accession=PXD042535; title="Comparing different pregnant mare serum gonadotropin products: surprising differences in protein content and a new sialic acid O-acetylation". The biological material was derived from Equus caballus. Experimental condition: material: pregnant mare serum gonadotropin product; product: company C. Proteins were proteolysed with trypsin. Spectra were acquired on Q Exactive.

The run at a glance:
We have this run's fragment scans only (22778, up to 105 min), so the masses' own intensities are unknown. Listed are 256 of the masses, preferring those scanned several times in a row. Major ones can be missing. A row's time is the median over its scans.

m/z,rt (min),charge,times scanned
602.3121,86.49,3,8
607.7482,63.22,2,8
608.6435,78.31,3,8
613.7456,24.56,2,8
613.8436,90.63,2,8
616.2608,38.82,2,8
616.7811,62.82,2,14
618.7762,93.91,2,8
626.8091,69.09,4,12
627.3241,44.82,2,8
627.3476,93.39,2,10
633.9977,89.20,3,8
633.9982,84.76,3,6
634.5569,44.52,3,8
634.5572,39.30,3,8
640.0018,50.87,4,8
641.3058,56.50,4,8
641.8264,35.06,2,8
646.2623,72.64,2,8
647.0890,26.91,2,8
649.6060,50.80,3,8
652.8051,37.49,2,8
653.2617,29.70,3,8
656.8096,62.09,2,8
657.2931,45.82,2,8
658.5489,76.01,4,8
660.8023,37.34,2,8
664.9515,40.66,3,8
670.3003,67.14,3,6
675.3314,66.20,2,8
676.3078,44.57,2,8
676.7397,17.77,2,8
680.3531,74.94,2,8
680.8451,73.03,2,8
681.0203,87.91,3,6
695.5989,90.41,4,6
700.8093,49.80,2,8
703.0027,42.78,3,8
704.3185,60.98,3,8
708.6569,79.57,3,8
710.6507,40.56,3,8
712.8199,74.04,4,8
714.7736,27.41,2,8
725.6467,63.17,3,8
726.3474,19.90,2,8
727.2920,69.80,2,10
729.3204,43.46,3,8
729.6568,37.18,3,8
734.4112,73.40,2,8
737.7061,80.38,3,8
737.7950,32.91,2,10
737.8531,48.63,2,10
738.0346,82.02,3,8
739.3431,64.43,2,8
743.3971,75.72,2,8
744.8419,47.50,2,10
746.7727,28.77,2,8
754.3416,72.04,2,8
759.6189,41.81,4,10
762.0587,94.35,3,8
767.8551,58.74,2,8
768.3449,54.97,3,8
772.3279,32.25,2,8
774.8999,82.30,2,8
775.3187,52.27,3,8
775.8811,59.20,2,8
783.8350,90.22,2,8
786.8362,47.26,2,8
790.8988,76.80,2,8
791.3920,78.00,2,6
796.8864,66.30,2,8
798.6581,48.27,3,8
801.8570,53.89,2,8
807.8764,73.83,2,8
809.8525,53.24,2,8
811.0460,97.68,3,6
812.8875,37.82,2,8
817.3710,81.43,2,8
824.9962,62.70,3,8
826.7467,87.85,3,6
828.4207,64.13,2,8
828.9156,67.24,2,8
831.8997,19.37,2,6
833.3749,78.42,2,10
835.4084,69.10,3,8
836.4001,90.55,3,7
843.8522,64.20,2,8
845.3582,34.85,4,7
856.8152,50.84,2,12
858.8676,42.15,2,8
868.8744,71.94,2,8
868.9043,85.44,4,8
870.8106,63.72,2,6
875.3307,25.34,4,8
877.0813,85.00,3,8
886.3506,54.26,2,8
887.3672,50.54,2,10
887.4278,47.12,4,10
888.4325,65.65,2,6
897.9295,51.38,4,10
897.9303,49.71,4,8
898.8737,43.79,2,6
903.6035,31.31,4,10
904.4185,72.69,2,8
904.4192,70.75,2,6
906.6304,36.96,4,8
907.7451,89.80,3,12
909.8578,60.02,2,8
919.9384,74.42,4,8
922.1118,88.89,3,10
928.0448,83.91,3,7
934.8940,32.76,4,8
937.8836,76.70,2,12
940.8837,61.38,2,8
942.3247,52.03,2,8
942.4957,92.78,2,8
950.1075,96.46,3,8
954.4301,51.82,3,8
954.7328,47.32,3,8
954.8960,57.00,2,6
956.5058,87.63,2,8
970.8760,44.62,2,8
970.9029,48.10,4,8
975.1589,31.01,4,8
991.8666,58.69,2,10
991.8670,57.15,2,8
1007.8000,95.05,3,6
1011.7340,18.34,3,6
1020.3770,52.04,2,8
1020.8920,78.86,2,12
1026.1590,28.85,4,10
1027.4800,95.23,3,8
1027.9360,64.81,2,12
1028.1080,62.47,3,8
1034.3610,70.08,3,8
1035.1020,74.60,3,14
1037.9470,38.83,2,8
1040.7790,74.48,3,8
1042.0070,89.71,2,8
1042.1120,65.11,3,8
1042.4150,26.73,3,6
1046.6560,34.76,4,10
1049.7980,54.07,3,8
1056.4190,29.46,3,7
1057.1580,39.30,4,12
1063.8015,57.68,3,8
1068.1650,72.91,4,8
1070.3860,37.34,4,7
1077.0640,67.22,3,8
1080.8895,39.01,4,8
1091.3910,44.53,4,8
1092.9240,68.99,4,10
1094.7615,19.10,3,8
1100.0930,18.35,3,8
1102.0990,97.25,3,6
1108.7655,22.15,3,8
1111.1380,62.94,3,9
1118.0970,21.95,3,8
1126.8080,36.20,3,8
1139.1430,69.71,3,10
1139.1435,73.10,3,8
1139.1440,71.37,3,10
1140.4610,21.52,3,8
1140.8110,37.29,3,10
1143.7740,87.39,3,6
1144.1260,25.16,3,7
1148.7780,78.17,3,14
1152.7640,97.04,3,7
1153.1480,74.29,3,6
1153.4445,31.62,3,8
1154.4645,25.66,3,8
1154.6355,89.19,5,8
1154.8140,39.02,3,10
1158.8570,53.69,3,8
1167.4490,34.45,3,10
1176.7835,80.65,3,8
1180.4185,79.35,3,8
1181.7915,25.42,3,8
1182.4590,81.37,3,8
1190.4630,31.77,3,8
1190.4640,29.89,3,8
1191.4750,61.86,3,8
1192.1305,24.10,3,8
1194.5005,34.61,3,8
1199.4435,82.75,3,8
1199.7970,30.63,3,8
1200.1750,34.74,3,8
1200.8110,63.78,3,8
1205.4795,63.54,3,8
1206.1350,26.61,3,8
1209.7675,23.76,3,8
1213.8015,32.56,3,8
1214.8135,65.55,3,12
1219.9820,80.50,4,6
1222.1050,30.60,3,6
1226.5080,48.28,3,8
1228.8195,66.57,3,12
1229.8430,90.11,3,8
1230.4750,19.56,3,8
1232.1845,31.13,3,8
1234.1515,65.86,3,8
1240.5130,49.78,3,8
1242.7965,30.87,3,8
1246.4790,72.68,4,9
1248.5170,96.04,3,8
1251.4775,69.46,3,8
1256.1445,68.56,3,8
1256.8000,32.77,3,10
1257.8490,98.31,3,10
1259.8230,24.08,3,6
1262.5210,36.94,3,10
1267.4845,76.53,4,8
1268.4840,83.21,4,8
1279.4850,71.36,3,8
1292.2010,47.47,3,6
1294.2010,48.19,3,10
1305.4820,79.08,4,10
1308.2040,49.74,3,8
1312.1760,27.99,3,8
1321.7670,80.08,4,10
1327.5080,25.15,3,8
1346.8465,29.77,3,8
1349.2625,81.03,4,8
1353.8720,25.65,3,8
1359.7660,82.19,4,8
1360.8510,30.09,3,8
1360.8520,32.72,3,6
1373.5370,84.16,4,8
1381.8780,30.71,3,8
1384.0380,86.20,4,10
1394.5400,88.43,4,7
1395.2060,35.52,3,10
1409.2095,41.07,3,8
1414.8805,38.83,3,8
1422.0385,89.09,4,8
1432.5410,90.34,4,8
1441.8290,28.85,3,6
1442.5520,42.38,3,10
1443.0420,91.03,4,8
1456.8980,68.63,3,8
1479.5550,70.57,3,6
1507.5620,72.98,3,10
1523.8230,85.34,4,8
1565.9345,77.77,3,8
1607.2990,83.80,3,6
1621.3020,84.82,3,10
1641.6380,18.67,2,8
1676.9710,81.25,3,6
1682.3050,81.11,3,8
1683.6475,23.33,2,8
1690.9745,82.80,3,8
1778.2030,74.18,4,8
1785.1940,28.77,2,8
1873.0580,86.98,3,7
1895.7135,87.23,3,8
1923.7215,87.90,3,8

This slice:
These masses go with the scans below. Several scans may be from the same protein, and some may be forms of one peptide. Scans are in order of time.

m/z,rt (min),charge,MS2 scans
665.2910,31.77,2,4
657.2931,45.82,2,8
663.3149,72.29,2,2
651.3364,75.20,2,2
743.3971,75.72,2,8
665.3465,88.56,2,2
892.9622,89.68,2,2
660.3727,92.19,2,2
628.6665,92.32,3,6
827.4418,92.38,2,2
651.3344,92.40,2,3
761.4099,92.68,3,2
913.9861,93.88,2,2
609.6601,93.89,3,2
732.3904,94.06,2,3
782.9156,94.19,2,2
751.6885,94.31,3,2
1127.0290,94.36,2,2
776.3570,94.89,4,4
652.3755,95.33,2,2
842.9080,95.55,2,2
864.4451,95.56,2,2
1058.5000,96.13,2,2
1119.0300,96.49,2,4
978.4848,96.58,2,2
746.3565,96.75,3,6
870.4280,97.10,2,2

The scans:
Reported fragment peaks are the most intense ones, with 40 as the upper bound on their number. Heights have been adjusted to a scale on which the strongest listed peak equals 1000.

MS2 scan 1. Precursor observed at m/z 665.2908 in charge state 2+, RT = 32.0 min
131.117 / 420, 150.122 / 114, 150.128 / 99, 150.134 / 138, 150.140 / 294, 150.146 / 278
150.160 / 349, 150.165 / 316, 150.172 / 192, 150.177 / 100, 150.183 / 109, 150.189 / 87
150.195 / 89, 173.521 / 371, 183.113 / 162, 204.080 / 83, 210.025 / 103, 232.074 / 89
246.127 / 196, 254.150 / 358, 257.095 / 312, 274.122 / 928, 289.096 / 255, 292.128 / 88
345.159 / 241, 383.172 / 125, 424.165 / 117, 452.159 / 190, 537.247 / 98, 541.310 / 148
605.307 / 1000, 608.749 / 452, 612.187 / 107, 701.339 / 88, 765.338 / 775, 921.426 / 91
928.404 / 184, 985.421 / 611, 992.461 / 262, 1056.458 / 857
What each peak is:
605.307 y(5)
765.338 y(6)
383.172 y(6)(2+)
928.404 y(7)
985.421 y(8)
1056.458 y(9)
608.749 y(10)(2+)
274.122 b(2)
345.159 b(3)
541.310 y(5)-CH4SO
701.339 y(6)-CH4SO
921.426 y(8)-CH4SO
992.461 y(9)-CH4SO
246.127 a(2)
204.080 int C(cam)A-CO
232.074 int C(cam)A
289.096 int C(cam)AG
292.128 int AGY
452.159 int C(cam)AGY
Candidate peptides:
1. IC(cam)AGYC(cam)PSM(ox)VR | 80%
2. IC(cam)AGYC(cam)P(ox)SMVR | 20%
Source protein: Lutropin/choriogonadotropin subunit beta (LHB, P08751)

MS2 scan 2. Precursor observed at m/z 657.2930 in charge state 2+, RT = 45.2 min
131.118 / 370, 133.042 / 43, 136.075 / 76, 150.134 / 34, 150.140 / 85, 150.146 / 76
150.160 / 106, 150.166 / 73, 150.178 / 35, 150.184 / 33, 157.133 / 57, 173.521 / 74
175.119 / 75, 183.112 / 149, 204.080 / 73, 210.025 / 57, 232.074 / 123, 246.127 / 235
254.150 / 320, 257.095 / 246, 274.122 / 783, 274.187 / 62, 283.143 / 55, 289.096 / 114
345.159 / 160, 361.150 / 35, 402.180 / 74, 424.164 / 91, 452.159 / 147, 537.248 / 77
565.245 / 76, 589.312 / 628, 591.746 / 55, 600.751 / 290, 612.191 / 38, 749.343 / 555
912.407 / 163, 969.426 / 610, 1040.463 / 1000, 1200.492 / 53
What each peak is:
175.119 y(1)
274.187 y(2)
589.312 y(5)
749.343 y(6)
912.407 y(7)
969.426 y(8)
1040.463 y(9)
1200.492 y(10)
600.751 y(10)(2+)
274.122 b(2)
345.159 b(3)
402.180 b(4)
565.245 b(5)
591.746 y(10)-H2O(2+)
246.127 a(2)
537.248 a(5)
204.080 int C(cam)A-CO
232.074 int C(cam)A
289.096 int C(cam)AG
452.159 int C(cam)AGY
133.042 imm C(cam)
136.075 imm Y
Candidate peptides:
1. IC(cam)AGYC(cam)PSMVR | 99%
Source protein: Lutropin/choriogonadotropin subunit beta (LHB, P08751)

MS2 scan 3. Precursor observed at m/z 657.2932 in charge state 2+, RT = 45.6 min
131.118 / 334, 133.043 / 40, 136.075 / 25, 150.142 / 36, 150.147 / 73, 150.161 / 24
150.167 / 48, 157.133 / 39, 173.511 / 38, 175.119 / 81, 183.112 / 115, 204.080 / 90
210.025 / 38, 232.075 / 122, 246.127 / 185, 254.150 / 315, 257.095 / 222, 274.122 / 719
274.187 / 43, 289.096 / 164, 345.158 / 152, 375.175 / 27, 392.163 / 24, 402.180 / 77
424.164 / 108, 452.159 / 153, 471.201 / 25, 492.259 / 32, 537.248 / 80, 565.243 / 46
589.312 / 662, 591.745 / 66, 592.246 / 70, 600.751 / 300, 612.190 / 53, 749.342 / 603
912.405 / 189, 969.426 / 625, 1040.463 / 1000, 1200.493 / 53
The same precursor as scan 2 and at about the same time. Recurring here: scan 2's y(2), y(5), y(6), y(7), y(8), y(9), y(10) and y(10)(2+).
What each peak is:
175.119 y(1)
274.187 y(2)
492.259 y(4)
589.312 y(5)
749.342 y(6)
375.175 y(6)(2+)
912.405 y(7)
969.426 y(8)
1040.463 y(9)
1200.493 y(10)
600.751 y(10)(2+)
274.122 b(2)
345.158 b(3)
402.180 b(4)
565.243 b(5)
591.745 y(10)-H2O(2+)
246.127 a(2)
537.248 a(5)
204.080 int C(cam)A-CO
232.075 int C(cam)A
289.096 int C(cam)AG
452.159 int C(cam)AGY
133.043 imm C(cam)
136.075 imm Y
592.246 y(10)-H2O(2+) isotope
Candidate peptides:
1. IC(cam)AGYC(cam)PSMVR | 99%
Source protein: Lutropin/choriogonadotropin subunit beta (LHB, P08751)

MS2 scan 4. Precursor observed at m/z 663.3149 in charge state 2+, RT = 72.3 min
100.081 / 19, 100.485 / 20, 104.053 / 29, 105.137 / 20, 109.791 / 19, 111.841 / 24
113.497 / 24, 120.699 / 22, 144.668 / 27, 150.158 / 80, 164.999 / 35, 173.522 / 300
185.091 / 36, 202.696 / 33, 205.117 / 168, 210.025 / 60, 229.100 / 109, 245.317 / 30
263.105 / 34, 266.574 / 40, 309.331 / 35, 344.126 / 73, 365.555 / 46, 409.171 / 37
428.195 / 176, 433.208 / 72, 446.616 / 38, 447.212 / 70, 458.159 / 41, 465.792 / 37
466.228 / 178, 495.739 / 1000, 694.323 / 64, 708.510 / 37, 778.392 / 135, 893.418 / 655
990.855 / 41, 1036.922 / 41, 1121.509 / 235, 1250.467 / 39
What each peak is:
205.117 y(2)
433.208 y(4)
428.195 b(4)
778.392 b(8)
893.418 b(9)
1121.509 b(11)
344.126 int DPM
466.228 int PPGVD
104.053 imm M
Candidate peptides:
1. LPGC(cam)PPGVDPMVS | 75%
Source protein: Lutropin/choriogonadotropin subunit beta (LHB, P08751), if the peptide is right

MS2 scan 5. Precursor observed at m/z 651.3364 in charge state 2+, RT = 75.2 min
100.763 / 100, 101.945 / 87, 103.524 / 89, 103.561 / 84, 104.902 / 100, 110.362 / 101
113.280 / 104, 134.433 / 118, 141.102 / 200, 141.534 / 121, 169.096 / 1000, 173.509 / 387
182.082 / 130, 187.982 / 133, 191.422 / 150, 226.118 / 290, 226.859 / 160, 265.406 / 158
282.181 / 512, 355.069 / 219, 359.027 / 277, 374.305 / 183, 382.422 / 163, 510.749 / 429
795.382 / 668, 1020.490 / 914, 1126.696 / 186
What each peak is:
795.382 y(6)
1020.490 y(8)
510.749 y(8)(2+)
169.096 b(2)
282.181 b(3)
141.102 a(2)
226.118 int PQ
Candidate peptides:
1. PAIPQPVC(cam)TYR | 70%
Source protein: Lutropin/choriogonadotropin subunit beta (LHB, P08751), if the peptide is right

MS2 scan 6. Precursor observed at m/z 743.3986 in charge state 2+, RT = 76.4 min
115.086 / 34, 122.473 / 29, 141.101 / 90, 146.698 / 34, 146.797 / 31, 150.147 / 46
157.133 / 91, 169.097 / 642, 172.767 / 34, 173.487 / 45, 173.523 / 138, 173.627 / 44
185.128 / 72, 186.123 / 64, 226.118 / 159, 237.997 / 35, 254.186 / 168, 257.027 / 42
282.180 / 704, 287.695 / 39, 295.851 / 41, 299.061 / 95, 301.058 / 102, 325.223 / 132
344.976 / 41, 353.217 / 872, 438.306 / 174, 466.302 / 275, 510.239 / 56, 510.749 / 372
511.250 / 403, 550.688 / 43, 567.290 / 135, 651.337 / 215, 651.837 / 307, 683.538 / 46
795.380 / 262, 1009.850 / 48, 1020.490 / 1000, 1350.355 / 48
What each peak is:
795.380 y(6)
1020.490 y(8)
510.749 y(8)(2+)
567.290 y(9)(2+)
651.337 y(11)(2+)
185.128 b(2)
282.180 b(3)
353.217 b(4)
466.302 b(5)
157.133 a(2)
254.186 a(3)
325.223 a(4)
438.306 a(5)
141.101 int PA-CO
169.097 int PA
226.118 int PQ
511.250 y(8)(2+) isotope
651.837 y(11)(2+) isotope
Candidate peptides:
1. ALPAIPQPVC(cam)TYR | 90%
Source protein: Lutropin/choriogonadotropin subunit beta (LHB, P08751)

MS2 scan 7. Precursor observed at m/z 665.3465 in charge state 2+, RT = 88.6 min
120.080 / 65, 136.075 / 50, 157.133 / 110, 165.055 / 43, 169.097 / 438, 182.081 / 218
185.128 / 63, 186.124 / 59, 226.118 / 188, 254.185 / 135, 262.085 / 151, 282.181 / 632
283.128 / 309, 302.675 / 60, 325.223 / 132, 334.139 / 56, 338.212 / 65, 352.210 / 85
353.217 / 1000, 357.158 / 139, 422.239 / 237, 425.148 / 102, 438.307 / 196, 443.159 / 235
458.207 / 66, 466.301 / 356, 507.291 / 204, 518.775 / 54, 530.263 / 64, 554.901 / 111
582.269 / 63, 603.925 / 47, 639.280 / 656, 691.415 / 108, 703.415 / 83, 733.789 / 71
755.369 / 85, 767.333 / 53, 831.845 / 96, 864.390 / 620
Compared with scan 6, the neutral mass is about 156.10 Da lighter. Shared peaks include scan 6's b(2), b(3), b(4) and b(5). Shifted by that mass: that scan's y(6) to 639.280 (y(5) here), y(8) to 864.390 (y(7) here).
What each peak is:
182.081 y(1)
283.128 y(2)
443.159 y(3)
639.280 y(5)
767.333 y(6)
864.390 y(7)
185.128 b(2)
282.181 b(3)
353.217 b(4)
466.301 b(5)
691.415 b(7)
425.148 y(3)-H2O
157.133 a(2)
254.185 a(3)
325.223 a(4)
438.307 a(5)
169.097 int PA
226.118 int PQ
262.085 int C(cam)T
357.158 int PVC(cam)
422.239 int PQPV
458.207 int PVC(cam)T
507.291 int PAIPQ
582.269 int PQPVC(cam)
136.075 imm Y
Candidate peptides:
1. ALPAIPQPVC(cam)TY | 99%
Source protein: Lutropin/choriogonadotropin subunit beta (LHB, P08751)

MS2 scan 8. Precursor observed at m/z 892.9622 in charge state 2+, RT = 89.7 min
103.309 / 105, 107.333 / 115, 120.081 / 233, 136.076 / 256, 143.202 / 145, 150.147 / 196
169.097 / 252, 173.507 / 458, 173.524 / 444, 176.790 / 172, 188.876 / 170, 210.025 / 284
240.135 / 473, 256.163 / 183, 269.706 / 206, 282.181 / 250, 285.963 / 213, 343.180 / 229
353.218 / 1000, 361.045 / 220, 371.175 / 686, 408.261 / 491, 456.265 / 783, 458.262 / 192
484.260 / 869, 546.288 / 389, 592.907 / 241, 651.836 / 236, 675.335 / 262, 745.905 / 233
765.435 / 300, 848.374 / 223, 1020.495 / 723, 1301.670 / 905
Relative to scan 6, the neutral mass is about 299.13 Da heavier. Shared peaks include scan 6's y(8). Moved by the same mass: scan 6's b(2) to 484.260 (b(5) here), b(5) to 765.435 (b(8) here).
What each peak is:
1020.495 y(8)
1301.670 y(11)
371.175 b(4)
484.260 b(5)
765.435 b(8)
343.180 a(4)
456.265 a(5)
240.135 int PAA
282.181 int ALP
353.218 int PAAL
136.076 imm Y
Candidate peptides:
1. MPAALPAIPQPVC(cam)TYR | 60%
Source protein: Lutropin/choriogonadotropin subunit beta (LHB, P08751), if the peptide is right

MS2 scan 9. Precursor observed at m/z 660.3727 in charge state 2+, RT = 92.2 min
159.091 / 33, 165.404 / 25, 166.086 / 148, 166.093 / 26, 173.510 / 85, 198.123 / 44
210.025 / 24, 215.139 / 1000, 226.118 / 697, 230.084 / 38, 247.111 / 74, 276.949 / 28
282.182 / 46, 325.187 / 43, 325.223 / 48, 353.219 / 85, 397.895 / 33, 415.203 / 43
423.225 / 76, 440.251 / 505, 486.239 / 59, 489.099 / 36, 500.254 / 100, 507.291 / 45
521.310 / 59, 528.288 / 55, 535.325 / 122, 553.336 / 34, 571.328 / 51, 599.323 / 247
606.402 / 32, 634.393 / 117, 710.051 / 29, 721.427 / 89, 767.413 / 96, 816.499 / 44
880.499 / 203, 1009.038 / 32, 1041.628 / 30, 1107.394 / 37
What each peak is:
215.139 y(2)
440.251 y(4)
553.336 y(5)
721.427 y(7)
247.111 b(2)
415.203 b(4)
486.239 b(5)
599.323 b(6)
767.413 b(8)
880.499 b(9)
325.187 y(3)-H2O
423.225 y(4)-NH3
535.325 b(6)-CH4SO
816.499 b(9)-CH4SO
571.328 a(6)
198.123 int PQ-CO
226.118 int PQ
282.182 int ALP
353.219 int PAAL
507.291 int PAIPQ
521.310 int PAALPA
Candidate peptides:
1. VM(ox)PAALPAIPQPV | 98%
Source protein: Lutropin/choriogonadotropin subunit beta (LHB, P08751)

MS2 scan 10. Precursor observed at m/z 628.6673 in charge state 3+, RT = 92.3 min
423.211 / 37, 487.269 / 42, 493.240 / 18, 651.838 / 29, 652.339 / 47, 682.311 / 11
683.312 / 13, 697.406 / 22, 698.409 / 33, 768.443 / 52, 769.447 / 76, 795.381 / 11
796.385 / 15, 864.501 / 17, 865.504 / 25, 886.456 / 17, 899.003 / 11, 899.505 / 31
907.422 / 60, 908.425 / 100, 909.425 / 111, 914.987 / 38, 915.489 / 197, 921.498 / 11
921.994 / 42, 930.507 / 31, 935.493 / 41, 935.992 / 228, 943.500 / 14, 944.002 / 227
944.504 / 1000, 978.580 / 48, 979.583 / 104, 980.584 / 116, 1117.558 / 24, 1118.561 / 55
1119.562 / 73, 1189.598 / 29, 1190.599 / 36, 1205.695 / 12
What each peak is:
795.381 y(6)
864.501 b(9)
Candidate peptides:
1. VMPAALPAIPQPVC(cam)TYR | 60%
Source protein: Lutropin/choriogonadotropin subunit beta (LHB, P08751), if the peptide is right

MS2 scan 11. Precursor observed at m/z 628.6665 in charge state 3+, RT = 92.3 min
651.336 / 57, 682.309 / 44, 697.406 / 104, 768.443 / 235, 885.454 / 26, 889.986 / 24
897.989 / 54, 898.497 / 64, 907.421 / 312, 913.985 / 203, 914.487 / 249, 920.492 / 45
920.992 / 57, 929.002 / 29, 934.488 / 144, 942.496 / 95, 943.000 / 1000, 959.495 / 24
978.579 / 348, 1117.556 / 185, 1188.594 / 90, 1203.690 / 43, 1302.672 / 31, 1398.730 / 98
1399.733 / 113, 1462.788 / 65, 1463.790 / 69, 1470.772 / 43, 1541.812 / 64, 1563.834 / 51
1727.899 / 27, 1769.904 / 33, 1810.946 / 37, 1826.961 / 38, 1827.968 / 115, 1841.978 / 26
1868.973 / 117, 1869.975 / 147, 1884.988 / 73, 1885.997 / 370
What each peak is:
651.336 y(11)(2+)
942.496 precursor(2+)
Candidate peptides:
1. VMPAALPAIPQPVC(cam)TYR | 60%
Source protein: Lutropin/choriogonadotropin subunit beta (LHB, P08751), if the peptide is right

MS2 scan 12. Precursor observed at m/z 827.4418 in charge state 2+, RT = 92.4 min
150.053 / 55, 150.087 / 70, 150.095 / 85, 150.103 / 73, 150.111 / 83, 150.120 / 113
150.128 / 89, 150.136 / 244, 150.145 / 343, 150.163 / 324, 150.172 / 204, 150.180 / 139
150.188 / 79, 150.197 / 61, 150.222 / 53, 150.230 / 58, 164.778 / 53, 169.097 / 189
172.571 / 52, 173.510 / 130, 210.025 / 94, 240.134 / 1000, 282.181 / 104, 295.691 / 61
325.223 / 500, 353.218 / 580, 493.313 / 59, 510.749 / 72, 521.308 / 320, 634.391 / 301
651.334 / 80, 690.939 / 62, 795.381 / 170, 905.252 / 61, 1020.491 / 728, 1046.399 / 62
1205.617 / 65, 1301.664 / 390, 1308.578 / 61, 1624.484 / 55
Compared with scan 6, this peptide measures about 168.09 Da heavier. Shared peaks include scan 6's y(6), y(8), y(8)(2+) and y(11)(2+). Moved by the same mass: scan 6's b(2) to 353.218 (b(4) here), b(4) to 521.308 (b(6) here), b(5) to 634.391 (b(7) here).
What each peak is:
795.381 y(6)
1020.491 y(8)
510.749 y(8)(2+)
1301.664 y(11)
651.334 y(11)(2+)
169.097 b(2)
240.134 b(3)
353.218 b(4)
521.308 b(6)
634.391 b(7)
325.223 a(4)
493.313 a(6)
282.181 int ALP
Candidate peptides:
1. PAALPAIPQPVC(cam)TYR | 90%
Source protein: Lutropin/choriogonadotropin subunit beta (LHB, P08751)

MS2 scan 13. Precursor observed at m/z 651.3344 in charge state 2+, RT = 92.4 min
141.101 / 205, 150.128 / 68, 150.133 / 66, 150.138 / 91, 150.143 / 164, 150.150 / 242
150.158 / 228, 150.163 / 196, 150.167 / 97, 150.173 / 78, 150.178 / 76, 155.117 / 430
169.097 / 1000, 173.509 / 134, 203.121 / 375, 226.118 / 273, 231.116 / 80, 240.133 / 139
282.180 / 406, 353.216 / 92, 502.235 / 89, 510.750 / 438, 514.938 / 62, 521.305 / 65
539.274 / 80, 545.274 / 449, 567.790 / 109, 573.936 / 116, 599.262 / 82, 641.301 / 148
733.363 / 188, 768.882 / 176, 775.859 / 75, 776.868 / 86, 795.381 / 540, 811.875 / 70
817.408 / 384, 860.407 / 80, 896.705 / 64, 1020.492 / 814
What each peak is:
599.262 y(4)
795.381 y(6)
1020.492 y(8)
510.750 y(8)(2+)
169.097 b(2)
282.180 b(3)
502.235 y(8)-NH3(2+)
141.101 a(2)
226.118 int PQ
Candidate peptides:
1. PAIPQPVC(cam)TYR | 45%
Source protein: Lutropin/choriogonadotropin subunit beta (LHB, P08751), if the peptide is right

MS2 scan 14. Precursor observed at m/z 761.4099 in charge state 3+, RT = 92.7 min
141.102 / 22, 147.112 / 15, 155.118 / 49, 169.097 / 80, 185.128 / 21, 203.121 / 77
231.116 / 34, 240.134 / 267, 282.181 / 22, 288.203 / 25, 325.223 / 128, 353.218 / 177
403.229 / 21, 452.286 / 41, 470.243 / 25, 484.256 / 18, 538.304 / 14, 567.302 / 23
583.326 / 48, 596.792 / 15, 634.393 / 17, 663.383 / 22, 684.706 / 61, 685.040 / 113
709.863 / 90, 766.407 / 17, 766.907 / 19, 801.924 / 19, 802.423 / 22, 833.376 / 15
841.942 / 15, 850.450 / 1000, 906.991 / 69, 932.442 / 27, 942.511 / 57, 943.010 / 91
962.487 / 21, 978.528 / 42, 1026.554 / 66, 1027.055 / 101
What each peak is:
288.203 y(2)
709.863 y(11)(2+)
766.407 y(12)(2+)
801.924 y(13)(2+)
850.450 y(14)(2+)
906.991 y(15)(2+)
942.511 y(16)(2+)
1026.554 y(18)(2+)
684.706 y(18)(3+)
231.116 b(2)
470.243 b(5)
583.326 b(6)
841.942 y(14)-NH3(2+)
203.121 a(2)
141.102 int PA-CO
169.097 int PA
185.128 int AL
240.134 int PAA
282.181 int ALP
353.218 int PAAL
685.040 y(18)(3+) isotope
766.907 y(12)(2+) isotope
802.423 y(13)(2+) isotope
943.010 y(16)(2+) isotope
1027.055 y(18)(2+) isotope
Candidate peptides:
1. VMPAALPAIPQPVC(cam)TYRELR | 90%
Source protein: Lutropin/choriogonadotropin subunit beta (LHB, P08751)

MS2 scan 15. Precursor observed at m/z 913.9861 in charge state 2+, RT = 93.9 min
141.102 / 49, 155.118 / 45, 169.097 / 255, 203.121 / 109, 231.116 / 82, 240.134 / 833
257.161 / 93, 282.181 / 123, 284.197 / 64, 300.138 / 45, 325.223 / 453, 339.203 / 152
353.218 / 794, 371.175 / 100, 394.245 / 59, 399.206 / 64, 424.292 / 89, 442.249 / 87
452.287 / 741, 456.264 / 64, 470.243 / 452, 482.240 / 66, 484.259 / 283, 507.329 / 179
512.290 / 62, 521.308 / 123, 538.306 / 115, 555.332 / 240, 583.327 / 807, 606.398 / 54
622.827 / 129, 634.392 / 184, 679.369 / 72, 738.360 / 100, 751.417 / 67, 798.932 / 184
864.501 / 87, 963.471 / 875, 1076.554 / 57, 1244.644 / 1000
Relative to scan 14, this peptide measures about 455.25 Da lighter. The peaks in common include that scan's b(2), b(5) and b(6). Shifted by that mass, divided by the ion's charge: scan 14's y(11)(2+) to 482.240 (y(8)(2+) here), y(14)(2+) to 622.827 (y(11)(2+) here), y(15)(2+) to 679.369 (y(12)(2+) here), y(18)(2+) to 798.932 (y(15)(2+) here).
What each peak is:
738.360 y(6)
963.471 y(8)
482.240 y(8)(2+)
1076.554 y(9)
1244.644 y(11)
622.827 y(11)(2+)
679.369 y(12)(2+)
798.932 y(15)(2+)
231.116 b(2)
399.206 b(4)
470.243 b(5)
583.327 b(6)
751.417 b(8)
864.501 b(9)
203.121 a(2)
442.249 a(5)
555.332 a(6)
141.102 int PA-CO
169.097 int PA
240.134 int PAA
282.181 int ALP
300.138 int MPA
339.203 int IPQ
353.218 int PAAL
371.175 int MPAA
521.308 int PAALPA
Candidate peptides:
1. VMPAALPAIPQPVCTYR | 90%
Source protein: Lutropin/choriogonadotropin subunit beta (LHB, P08751)

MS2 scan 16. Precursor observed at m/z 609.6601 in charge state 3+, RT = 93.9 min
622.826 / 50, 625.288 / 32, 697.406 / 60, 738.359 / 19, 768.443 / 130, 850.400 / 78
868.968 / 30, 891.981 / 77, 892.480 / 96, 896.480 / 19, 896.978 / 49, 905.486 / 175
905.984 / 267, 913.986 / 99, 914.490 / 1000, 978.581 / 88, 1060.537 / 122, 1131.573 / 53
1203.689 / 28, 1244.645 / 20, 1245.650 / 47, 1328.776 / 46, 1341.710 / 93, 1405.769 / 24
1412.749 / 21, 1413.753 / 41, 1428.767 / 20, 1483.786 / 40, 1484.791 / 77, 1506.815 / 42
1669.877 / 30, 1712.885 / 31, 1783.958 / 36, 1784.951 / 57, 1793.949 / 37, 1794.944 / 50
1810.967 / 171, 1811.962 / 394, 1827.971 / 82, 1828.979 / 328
What each peak is:
738.359 y(6)
1244.645 y(11)
622.826 y(11)(2+)
1428.767 y(13)
913.986 precursor(2+)
Candidate peptides:
1. VMPAALPAIPQPVCTYR | 35%
Source protein: Lutropin/choriogonadotropin subunit beta (LHB, P08751), if the peptide is right

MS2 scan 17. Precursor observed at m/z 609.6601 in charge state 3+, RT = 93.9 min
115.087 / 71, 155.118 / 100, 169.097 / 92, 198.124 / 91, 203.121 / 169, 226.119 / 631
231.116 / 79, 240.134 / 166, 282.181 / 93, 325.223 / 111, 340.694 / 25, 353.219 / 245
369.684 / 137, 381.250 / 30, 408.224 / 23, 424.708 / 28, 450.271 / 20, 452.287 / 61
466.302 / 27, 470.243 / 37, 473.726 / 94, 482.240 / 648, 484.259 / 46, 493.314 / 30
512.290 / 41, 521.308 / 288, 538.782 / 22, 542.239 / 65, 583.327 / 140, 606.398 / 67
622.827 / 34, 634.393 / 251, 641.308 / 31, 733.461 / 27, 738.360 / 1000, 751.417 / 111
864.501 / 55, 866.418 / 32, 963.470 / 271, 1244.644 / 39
Same neutral mass as scan 15, in a different charge state and at about the same time. The peaks in common include scan 15's b(6), b(8), b(9), y(6), y(8), y(8)(2+), y(11) and y(11)(2+).
What each peak is:
542.239 y(4)
641.308 y(5)
738.360 y(6)
369.684 y(6)(2+)
866.418 y(7)
963.470 y(8)
482.240 y(8)(2+)
538.782 y(9)(2+)
1244.644 y(11)
622.827 y(11)(2+)
231.116 b(2)
470.243 b(5)
583.327 b(6)
751.417 b(8)
864.501 b(9)
424.708 y(7)-H2O(2+)
473.726 y(8)-NH3(2+)
203.121 a(2)
169.097 int PA
198.124 int PQ-CO
226.119 int PQ
240.134 int PAA
282.181 int ALP
353.219 int PAAL
450.271 int PAALP
521.308 int PAALPA
Candidate peptides:
1. VMPAALPAIPQPVCTYR | 99%
Source protein: Lutropin/choriogonadotropin subunit beta (LHB, P08751)

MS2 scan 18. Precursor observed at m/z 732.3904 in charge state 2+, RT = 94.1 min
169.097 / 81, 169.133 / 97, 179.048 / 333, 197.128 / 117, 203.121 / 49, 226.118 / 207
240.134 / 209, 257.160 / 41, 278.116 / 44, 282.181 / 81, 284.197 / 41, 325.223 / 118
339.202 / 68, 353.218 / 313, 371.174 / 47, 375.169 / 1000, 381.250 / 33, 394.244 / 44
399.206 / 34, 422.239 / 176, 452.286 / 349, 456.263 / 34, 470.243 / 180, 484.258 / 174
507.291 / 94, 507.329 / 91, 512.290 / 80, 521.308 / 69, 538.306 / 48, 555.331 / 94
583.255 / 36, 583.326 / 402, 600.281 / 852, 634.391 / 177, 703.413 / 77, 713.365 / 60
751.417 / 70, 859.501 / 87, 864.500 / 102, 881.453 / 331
Compared with scan 15, this peptide measures about 363.19 Da lighter. Shared peaks include scan 15's b(4), b(5), b(6), b(8) and b(9). Moved by the same mass: that scan's y(6) to 375.169 (y(3) here), y(8) to 600.281 (y(5) here), y(9) to 713.365 (y(6) here), y(11) to 881.453 (y(8) here).
What each peak is:
179.048 y(1)
278.116 y(2)
375.169 y(3)
600.281 y(5)
713.365 y(6)
881.453 y(8)
399.206 b(4)
470.243 b(5)
583.326 b(6)
751.417 b(8)
864.500 b(9)
583.255 y(5)-NH3
203.121 a(2)
555.331 a(6)
169.097 int PA
169.133 int PV-CO
197.128 int PV
226.118 int PQ
240.134 int PAA
282.181 int ALP
339.202 int IPQ
353.218 int PAAL
371.174 int MPAA
422.239 int PQPV
507.291 int PAIPQ
521.308 int PAALPA
Candidate peptides:
1. VMPAALPAIPQPVC(cam) | 99%
Source protein: Lutropin/choriogonadotropin subunit beta (LHB, P08751)

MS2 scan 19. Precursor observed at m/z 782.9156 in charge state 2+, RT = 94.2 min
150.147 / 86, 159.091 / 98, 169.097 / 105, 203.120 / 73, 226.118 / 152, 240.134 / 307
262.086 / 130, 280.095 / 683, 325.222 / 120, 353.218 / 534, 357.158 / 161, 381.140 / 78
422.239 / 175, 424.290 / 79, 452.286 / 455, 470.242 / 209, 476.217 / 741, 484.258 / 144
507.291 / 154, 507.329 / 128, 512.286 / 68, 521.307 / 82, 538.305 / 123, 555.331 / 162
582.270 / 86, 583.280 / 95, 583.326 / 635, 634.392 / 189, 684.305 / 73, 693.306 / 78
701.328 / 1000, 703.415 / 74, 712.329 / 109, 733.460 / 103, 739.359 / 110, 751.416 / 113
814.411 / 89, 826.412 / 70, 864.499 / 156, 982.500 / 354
Against scan 18, the neutral mass is about 101.05 Da heavier. The peaks in common include that scan's b(5), b(6), b(8) and b(9). Moved by the same mass: that scan's y(1) to 280.095 (y(2) here), y(3) to 476.217 (y(4) here), y(5) to 701.328 (y(6) here), y(6) to 814.411 (y(7) here), y(8) to 982.500 (y(9) here).
What each peak is:
280.095 y(2)
476.217 y(4)
701.328 y(6)
814.411 y(7)
982.500 y(9)
470.242 b(5)
583.326 b(6)
751.416 b(8)
864.499 b(9)
262.086 y(2)-H2O
684.305 y(6)-NH3
203.120 a(2)
555.331 a(6)
169.097 int PA
226.118 int PQ
240.134 int PAA
353.218 int PAAL
357.158 int PVC(cam)
422.239 int PQPV
507.291 int PAIPQ
521.307 int PAALPA
582.270 int PQPVC(cam)
Candidate peptides:
1. VMPAALPAIPQPVC(cam)T | 90%
Source protein: Lutropin/choriogonadotropin subunit beta (LHB, P08751)

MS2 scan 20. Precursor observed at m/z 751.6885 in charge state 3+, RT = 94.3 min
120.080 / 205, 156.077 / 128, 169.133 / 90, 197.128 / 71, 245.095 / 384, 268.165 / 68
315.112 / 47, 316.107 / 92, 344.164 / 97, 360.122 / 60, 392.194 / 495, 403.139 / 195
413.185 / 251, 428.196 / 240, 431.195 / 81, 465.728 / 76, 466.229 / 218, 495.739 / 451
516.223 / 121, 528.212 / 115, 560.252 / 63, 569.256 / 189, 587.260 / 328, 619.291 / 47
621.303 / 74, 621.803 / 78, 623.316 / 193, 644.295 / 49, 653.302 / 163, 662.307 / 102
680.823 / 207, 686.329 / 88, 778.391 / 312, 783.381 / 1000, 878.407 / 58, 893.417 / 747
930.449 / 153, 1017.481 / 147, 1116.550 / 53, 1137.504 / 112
What each peak is:
156.077 y(1)
316.107 y(2)
403.139 y(3)
516.223 y(4)
587.260 y(5)
686.329 y(6)
783.381 y(7)
392.194 y(7)(2+)
930.449 y(8)
465.728 y(8)(2+)
1017.481 y(9)
1116.550 y(10)
680.823 y(12)(2+)
268.165 b(3)
428.196 b(4)
778.391 b(8)
893.417 b(9)
1137.504 b(11)
169.133 int PV-CO
197.128 int PV
245.095 int PM(ox)
315.112 int PGC(cam)
344.164 int PM(ox)V
360.122 int DPM(ox)
431.195 int PM(ox)VS
466.229 int PPGVD
120.080 imm F
Candidate peptides:
1. LPGC(cam)PPGVDPM(ox)VSFPVALSC(cam)H | 80%
2. LPGC(cam)PPGVDP(ox)MVSFPVALSC(cam)H | 15%
Source protein: Lutropin/choriogonadotropin subunit beta (LHB, P08751)

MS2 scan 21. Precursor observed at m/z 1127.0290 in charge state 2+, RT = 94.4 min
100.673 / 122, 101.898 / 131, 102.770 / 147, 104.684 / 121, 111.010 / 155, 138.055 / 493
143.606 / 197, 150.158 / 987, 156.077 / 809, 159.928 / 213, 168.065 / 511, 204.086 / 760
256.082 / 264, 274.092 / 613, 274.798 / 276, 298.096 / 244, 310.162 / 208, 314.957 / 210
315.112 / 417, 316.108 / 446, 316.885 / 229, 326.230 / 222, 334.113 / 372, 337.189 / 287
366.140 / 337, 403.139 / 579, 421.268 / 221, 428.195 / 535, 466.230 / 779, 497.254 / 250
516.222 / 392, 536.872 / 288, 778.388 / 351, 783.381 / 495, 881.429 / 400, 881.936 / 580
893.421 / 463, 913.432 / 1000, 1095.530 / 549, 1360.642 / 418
What each peak is:
156.077 y(1)
316.108 y(2)
403.139 y(3)
516.222 y(4)
783.381 y(7)
1360.642 y(12)
913.432 y(17)(2+)
428.195 b(4)
778.388 b(8)
893.421 b(9)
298.096 y(2)-H2O
881.429 y(17)-CH4SO(2+)
315.112 int PGC(cam)
466.230 int PPGVD
881.936 y(17)-CH4SO(2+) isotope
Candidate peptides:
1. LPGC(cam)PPGVDPM(ox)VSFPVALSC(cam)H | 70%
2. LPGC(cam)PPGVDP(ox)MVSFPVALSC(cam)H | 20%
Source protein: Lutropin/choriogonadotropin subunit beta (LHB, P08751)

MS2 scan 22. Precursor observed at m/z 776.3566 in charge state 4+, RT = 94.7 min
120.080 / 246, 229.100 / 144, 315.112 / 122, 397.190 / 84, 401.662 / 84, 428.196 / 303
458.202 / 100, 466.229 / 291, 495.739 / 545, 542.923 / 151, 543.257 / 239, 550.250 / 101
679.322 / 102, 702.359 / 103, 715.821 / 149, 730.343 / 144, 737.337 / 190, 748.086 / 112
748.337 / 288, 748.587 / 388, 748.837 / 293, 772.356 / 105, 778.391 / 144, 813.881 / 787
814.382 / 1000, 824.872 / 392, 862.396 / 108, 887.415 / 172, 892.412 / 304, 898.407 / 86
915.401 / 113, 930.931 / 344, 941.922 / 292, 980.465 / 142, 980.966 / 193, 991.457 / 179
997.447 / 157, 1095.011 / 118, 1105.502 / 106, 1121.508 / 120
What each peak is: -
Candidate peptides: unidentified

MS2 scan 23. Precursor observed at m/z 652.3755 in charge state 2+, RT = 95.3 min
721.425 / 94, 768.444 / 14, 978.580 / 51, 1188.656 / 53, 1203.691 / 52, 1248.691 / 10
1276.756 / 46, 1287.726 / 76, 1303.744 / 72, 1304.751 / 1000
What each peak is:
721.425 y(7)
1303.744 precursor
Candidate peptides:
1. VMPAALPAIPQPV | 60%
Source protein: Lutropin/choriogonadotropin subunit beta (LHB, P08751), if the peptide is right

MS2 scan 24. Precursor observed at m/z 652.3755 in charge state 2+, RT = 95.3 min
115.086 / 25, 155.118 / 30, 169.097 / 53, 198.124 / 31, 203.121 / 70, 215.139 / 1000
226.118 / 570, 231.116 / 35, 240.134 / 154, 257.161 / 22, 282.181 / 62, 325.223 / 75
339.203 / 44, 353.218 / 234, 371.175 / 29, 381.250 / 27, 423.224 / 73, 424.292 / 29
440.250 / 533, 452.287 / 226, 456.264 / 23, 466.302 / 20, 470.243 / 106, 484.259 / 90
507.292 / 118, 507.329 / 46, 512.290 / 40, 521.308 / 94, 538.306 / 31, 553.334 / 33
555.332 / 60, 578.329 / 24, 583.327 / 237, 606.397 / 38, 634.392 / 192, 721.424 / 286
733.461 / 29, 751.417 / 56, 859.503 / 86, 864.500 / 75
Relative to scan 9, the neutral mass is about 15.99 Da lighter. Recurring here: scan 9's y(2), y(4), y(5) and y(7). Shifted by that mass: scan 9's b(2) to 231.116, b(5) to 470.243, b(6) to 583.327, b(8) to 751.417, b(9) to 864.500.
What each peak is:
215.139 y(2)
440.250 y(4)
553.334 y(5)
721.424 y(7)
231.116 b(2)
470.243 b(5)
583.327 b(6)
751.417 b(8)
864.500 b(9)
423.224 y(4)-NH3
203.121 a(2)
555.332 a(6)
169.097 int PA
198.124 int PQ-CO
226.118 int PQ
240.134 int PAA
282.181 int ALP
339.203 int IPQ
353.218 int PAAL
371.175 int MPAA
507.292 int PAIPQ
521.308 int PAALPA
Candidate peptides:
1. VMPAALPAIPQPV | 99%
Source protein: Lutropin/choriogonadotropin subunit beta (LHB, P08751)

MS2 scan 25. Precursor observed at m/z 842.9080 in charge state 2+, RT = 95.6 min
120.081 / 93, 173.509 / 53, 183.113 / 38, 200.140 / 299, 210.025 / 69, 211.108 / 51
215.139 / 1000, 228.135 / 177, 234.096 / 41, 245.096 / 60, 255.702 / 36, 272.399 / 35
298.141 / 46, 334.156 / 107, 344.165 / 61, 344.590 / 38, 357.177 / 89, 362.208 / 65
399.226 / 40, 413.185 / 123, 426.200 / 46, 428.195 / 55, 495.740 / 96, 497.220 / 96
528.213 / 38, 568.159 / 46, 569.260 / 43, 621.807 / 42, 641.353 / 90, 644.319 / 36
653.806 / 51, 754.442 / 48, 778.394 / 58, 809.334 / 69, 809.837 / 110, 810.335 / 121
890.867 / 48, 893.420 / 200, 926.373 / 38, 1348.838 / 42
What each peak is:
215.139 y(2)
362.208 y(3)
428.195 b(4)
778.394 b(8)
893.420 b(9)
344.165 int PM(ox)V
120.081 imm F
Candidate peptides:
1. LPGC(cam)PPGVDPM(ox)VSFPV | 85%
Source protein: Lutropin/choriogonadotropin subunit beta (LHB, P08751)

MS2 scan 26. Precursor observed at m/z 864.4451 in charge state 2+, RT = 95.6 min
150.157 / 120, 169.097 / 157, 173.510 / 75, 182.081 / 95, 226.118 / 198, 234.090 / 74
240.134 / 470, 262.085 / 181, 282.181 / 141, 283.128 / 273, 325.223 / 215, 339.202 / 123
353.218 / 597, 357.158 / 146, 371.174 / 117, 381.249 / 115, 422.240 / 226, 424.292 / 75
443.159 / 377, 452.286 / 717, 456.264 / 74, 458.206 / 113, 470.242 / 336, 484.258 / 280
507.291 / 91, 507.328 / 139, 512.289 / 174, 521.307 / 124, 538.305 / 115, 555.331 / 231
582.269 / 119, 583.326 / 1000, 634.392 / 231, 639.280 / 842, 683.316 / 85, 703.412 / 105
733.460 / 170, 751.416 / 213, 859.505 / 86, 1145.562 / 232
Relative to scan 15, the neutral mass is about 99.08 Da lighter. Recurring here: that scan's b(5), b(6) and b(8). Moved by the same mass: that scan's y(6) to 639.280 (y(5) here), y(11) to 1145.562 (y(10) here).
What each peak is:
182.081 y(1)
283.128 y(2)
443.159 y(3)
639.280 y(5)
1145.562 y(10)
470.242 b(5)
583.326 b(6)
751.416 b(8)
555.331 a(6)
240.134 int PAA
282.181 int ALP
339.202 int IPQ
353.218 int PAAL
357.158 int PVC(cam)
371.174 int MPAA
422.240 int PQPV
458.206 int PVC(cam)T
507.291 int PAIPQ
521.307 int PAALPA
582.269 int PQPVC(cam)
683.316 int PQPVC(cam)T
Candidate peptides:
1. VMPAALPAIPQPVC(cam)TY | 90%
Source protein: Lutropin/choriogonadotropin subunit beta (LHB, P08751)

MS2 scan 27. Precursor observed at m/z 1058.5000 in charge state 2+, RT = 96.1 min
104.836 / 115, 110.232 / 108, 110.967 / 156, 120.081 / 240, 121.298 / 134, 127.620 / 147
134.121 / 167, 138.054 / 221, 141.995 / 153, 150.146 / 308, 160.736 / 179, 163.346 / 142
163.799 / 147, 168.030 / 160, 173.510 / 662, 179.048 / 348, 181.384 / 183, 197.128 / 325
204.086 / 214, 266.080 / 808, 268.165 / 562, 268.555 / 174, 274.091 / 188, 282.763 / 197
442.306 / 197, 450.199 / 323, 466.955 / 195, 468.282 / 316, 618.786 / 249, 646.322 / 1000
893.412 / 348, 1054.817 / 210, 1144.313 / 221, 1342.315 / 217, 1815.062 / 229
What each peak is:
179.048 y(1)
266.080 y(2)
450.199 y(4)
646.322 y(6)
268.165 b(3)
893.412 b(9)
468.282 int PVALS
120.081 imm F
Candidate peptides:
1. LPGC(cam)PPGVDPM(ox)VSFPVALSC(cam) | 60%
2. LPGC(cam)PPGVDP(ox)MVSFPVALSC(cam) | 15%
3. LPGC(cam)PP(ox)GVDPMVSFPVALSC(cam) | 10%
Source protein: Lutropin/choriogonadotropin subunit beta (LHB, P08751)

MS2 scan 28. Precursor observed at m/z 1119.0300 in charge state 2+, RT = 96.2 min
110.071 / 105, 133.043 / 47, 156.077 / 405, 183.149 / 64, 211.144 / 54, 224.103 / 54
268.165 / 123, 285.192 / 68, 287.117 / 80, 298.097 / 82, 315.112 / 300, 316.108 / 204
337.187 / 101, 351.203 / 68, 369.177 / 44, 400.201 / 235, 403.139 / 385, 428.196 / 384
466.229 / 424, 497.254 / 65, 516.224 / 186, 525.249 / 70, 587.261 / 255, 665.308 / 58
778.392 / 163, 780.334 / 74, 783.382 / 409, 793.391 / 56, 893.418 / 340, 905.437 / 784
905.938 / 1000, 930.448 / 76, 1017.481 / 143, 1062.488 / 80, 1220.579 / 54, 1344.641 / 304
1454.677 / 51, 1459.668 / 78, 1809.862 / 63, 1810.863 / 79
Against scan 25, this peptide measures about 552.24 Da heavier. Recurring here: that scan's b(4), b(8) and b(9).
What each peak is:
156.077 y(1)
316.108 y(2)
403.139 y(3)
516.224 y(4)
587.261 y(5)
783.382 y(7)
930.448 y(8)
1017.481 y(9)
1344.641 y(12)
1459.668 y(13)
1809.862 y(17)
905.437 y(17)(2+)
1062.488 y(20)(2+)
211.144 b(2)
268.165 b(3)
428.196 b(4)
525.249 b(5)
778.392 b(8)
893.418 b(9)
1220.579 b(12)
1454.677 b(14)
298.097 y(2)-H2O
183.149 a(2)
400.201 a(4)
497.254 a(5)
315.112 int PGC(cam)
351.203 int PPGV
369.177 int PGVD
466.229 int PPGVD
110.071 imm H
133.043 imm C(cam)
905.938 y(17)(2+) isotope
1810.863 y(17) isotope
Candidate peptides:
1. LPGC(cam)PPGVDPMVSFPVALSC(cam)H | 99%
Source protein: Lutropin/choriogonadotropin subunit beta (LHB, P08751)

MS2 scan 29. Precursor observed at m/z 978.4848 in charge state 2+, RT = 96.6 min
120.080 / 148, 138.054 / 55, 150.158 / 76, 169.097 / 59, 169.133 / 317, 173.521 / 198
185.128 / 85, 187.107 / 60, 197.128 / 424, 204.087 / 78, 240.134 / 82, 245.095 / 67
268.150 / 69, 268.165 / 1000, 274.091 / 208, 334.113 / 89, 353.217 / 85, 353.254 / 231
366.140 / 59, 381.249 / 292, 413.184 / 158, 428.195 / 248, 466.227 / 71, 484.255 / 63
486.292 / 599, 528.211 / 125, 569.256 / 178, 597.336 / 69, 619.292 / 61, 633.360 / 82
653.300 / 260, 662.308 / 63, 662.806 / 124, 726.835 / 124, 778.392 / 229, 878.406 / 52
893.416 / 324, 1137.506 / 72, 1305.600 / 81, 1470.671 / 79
Relative to scan 25, this peptide measures about 271.15 Da heavier. The peaks in common include scan 25's b(4), b(8) and b(9). Shifted by that mass: that scan's y(2) to 486.292 (y(5) here), y(3) to 633.360 (y(6) here).
What each peak is:
486.292 y(5)
633.360 y(6)
268.165 b(3)
428.195 b(4)
778.392 b(8)
893.416 b(9)
1137.506 b(11)
1470.671 b(14)
1305.600 b(13)-H2O
169.097 int VS-H2O
169.133 int PV-CO
185.128 int AL
187.107 int VS
197.128 int PV
245.095 int PM(ox)
381.249 int PVAL
466.227 int PPGVD
120.080 imm F
Candidate peptides:
1. LPGC(cam)PPGVDPM(ox)VSFPVALS | 75%
2. LPGC(cam)PPGVDP(ox)MVSFPVALS | 15%
Source protein: Lutropin/choriogonadotropin subunit beta (LHB, P08751)

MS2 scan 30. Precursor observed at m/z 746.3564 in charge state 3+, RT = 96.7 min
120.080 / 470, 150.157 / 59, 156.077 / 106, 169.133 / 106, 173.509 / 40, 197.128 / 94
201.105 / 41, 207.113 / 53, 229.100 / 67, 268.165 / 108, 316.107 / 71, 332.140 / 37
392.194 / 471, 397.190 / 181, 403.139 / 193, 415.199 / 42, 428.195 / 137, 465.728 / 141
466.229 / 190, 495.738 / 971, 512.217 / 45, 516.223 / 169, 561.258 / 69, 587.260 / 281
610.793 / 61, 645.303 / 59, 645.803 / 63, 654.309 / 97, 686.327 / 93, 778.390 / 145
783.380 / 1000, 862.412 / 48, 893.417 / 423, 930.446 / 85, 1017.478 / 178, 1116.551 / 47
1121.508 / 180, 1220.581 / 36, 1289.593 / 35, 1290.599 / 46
The same neutral mass as scan 28, at another charge. Recurring here: that scan's y(1), y(2), y(3), y(4), y(5), y(7), y(8) and y(9).
What each peak is:
156.077 y(1)
316.107 y(2)
403.139 y(3)
516.223 y(4)
587.260 y(5)
686.327 y(6)
783.380 y(7)
392.194 y(7)(2+)
930.446 y(8)
465.728 y(8)(2+)
1017.478 y(9)
1116.551 y(10)
268.165 b(3)
428.195 b(4)
778.390 b(8)
893.417 b(9)
1121.508 b(11)
1220.581 b(12)
1289.593 b(13)-H2O
169.133 int PV-CO
197.128 int PV
201.105 int PM-CO
229.100 int PM
415.199 int PMVS
466.229 int PPGVD
120.080 imm F
1290.599 b(13)-H2O isotope
Candidate peptides:
1. LPGC(cam)PPGVDPMVSFPVALSC(cam)H | 98%
Source protein: Lutropin/choriogonadotropin subunit beta (LHB, P08751)

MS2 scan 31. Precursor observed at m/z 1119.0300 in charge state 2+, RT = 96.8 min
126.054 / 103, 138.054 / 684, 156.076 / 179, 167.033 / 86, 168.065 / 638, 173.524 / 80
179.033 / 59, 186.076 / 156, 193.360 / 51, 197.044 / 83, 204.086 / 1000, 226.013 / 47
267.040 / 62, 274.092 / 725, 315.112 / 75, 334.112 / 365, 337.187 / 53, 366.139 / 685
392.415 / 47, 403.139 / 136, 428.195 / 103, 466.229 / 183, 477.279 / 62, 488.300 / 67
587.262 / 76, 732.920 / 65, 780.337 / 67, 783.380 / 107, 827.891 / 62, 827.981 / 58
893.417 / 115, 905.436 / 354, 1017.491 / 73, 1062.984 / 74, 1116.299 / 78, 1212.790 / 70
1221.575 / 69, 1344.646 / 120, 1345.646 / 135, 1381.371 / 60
Same precursor as scan 28. Shared peaks include scan 28's b(4), b(9), y(1), y(3), y(5), y(7), y(12) and y(17)(2+).
What each peak is:
156.076 y(1)
403.139 y(3)
587.262 y(5)
783.380 y(7)
1344.646 y(12)
905.436 y(17)(2+)
428.195 b(4)
893.417 b(9)
1345.646 y(12) isotope
Candidate peptides:
1. LPGC(cam)PPGVDPMVSFPVALSC(cam)H | 90%
Source protein: Lutropin/choriogonadotropin subunit beta (LHB, P08751)

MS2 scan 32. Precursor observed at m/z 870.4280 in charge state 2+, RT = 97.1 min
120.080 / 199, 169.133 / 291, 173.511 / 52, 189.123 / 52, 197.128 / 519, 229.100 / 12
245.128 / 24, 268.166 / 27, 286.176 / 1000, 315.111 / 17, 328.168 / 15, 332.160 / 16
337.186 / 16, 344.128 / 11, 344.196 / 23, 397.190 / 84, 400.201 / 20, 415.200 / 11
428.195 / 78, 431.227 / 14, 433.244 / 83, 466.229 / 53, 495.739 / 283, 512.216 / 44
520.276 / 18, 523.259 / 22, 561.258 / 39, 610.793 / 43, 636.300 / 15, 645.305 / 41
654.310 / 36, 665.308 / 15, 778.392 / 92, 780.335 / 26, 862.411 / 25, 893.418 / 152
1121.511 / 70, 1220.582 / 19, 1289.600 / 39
Relative to scan 28, the neutral mass is about 497.20 Da lighter. Shared peaks include scan 28's b(3), b(4), b(8), b(9) and b(12). Shifted by that mass: scan 28's y(7) to 286.176 (y(3) here), y(8) to 433.244 (y(4) here), y(9) to 520.276 (y(5) here).
What each peak is:
189.123 y(2)
286.176 y(3)
433.244 y(4)
520.276 y(5)
268.166 b(3)
428.195 b(4)
778.392 b(8)
893.418 b(9)
1121.511 b(11)
1220.582 b(12)
1289.600 b(13)-H2O
400.201 a(4)
169.133 int PV-CO
197.128 int PV
229.100 int PM
245.128 int FP
315.111 int PGC(cam)
328.168 int PMV
332.160 int SFP
344.128 int DPM
344.196 int FPV
415.200 int PMVS
431.227 int VSFP
466.229 int PPGVD
120.080 imm F
Candidate peptides:
1. LPGC(cam)PPGVDPMVSFPVA | 99%
Source protein: Lutropin/choriogonadotropin subunit beta (LHB, P08751)

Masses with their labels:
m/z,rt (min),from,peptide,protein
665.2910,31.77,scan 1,IC(cam)AGYC(cam)PSM(ox)VR (site uncertain),LHB
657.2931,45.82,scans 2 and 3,IC(cam)AGYC(cam)PSMVR,LHB
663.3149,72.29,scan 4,LPGC(cam)PPGVDPMVS (uncertain),"LHB, if the peptide is right"
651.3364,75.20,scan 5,PAIPQPVC(cam)TYR (uncertain),"LHB, if the peptide is right"
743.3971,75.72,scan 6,ALPAIPQPVC(cam)TYR,LHB
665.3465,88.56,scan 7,ALPAIPQPVC(cam)TY,LHB
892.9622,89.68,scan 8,MPAALPAIPQPVC(cam)TYR (uncertain),"LHB, if the peptide is right"
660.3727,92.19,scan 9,VM(ox)PAALPAIPQPV,LHB
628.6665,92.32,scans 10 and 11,VMPAALPAIPQPVC(cam)TYR (uncertain),"LHB, if the peptide is right"
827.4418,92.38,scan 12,PAALPAIPQPVC(cam)TYR,LHB
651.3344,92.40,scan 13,PAIPQPVC(cam)TYR (only a guess),"LHB, if the peptide is right"
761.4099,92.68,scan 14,VMPAALPAIPQPVC(cam)TYRELR,LHB
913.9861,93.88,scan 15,VMPAALPAIPQPVCTYR,LHB
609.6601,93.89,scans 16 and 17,VMPAALPAIPQPVCTYR,LHB
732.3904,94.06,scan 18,VMPAALPAIPQPVC(cam),LHB
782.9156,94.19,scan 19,VMPAALPAIPQPVC(cam)T,LHB
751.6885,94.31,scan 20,LPGC(cam)PPGVDPM(ox)VSFPVALSC(cam)H (site uncertain),LHB
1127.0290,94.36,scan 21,LPGC(cam)PPGVDPM(ox)VSFPVALSC(cam)H (site uncertain),LHB
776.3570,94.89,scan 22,unknown,-
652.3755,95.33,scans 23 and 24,VMPAALPAIPQPV,LHB
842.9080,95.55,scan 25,LPGC(cam)PPGVDPM(ox)VSFPV,LHB
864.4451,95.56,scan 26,VMPAALPAIPQPVC(cam)TY,LHB
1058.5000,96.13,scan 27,LPGC(cam)PPGVDPM(ox)VSFPVALSC(cam) (site uncertain),LHB
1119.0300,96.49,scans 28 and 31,LPGC(cam)PPGVDPMVSFPVALSC(cam)H,LHB
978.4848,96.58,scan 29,LPGC(cam)PPGVDPM(ox)VSFPVALS (site uncertain),LHB
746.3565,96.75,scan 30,LPGC(cam)PPGVDPMVSFPVALSC(cam)H,LHB
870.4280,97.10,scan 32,LPGC(cam)PPGVDPMVSFPVA,LHB

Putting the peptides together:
- Scans 1, 2, 3, 6, 7, 9, 12, 14, 15, 17, 18, 19, 20, 21, 24, 25, 26, 27, 28, 29, 30, 31 and 32: 15 peptides of Lutropin/choriogonadotropin subunit beta (LHB, P08751). These scans cover residues 53-83 and 89-109 of its 169 residues. Scans 4, 5, 8, 10, 11, 13, 16 and 23 may belong here too.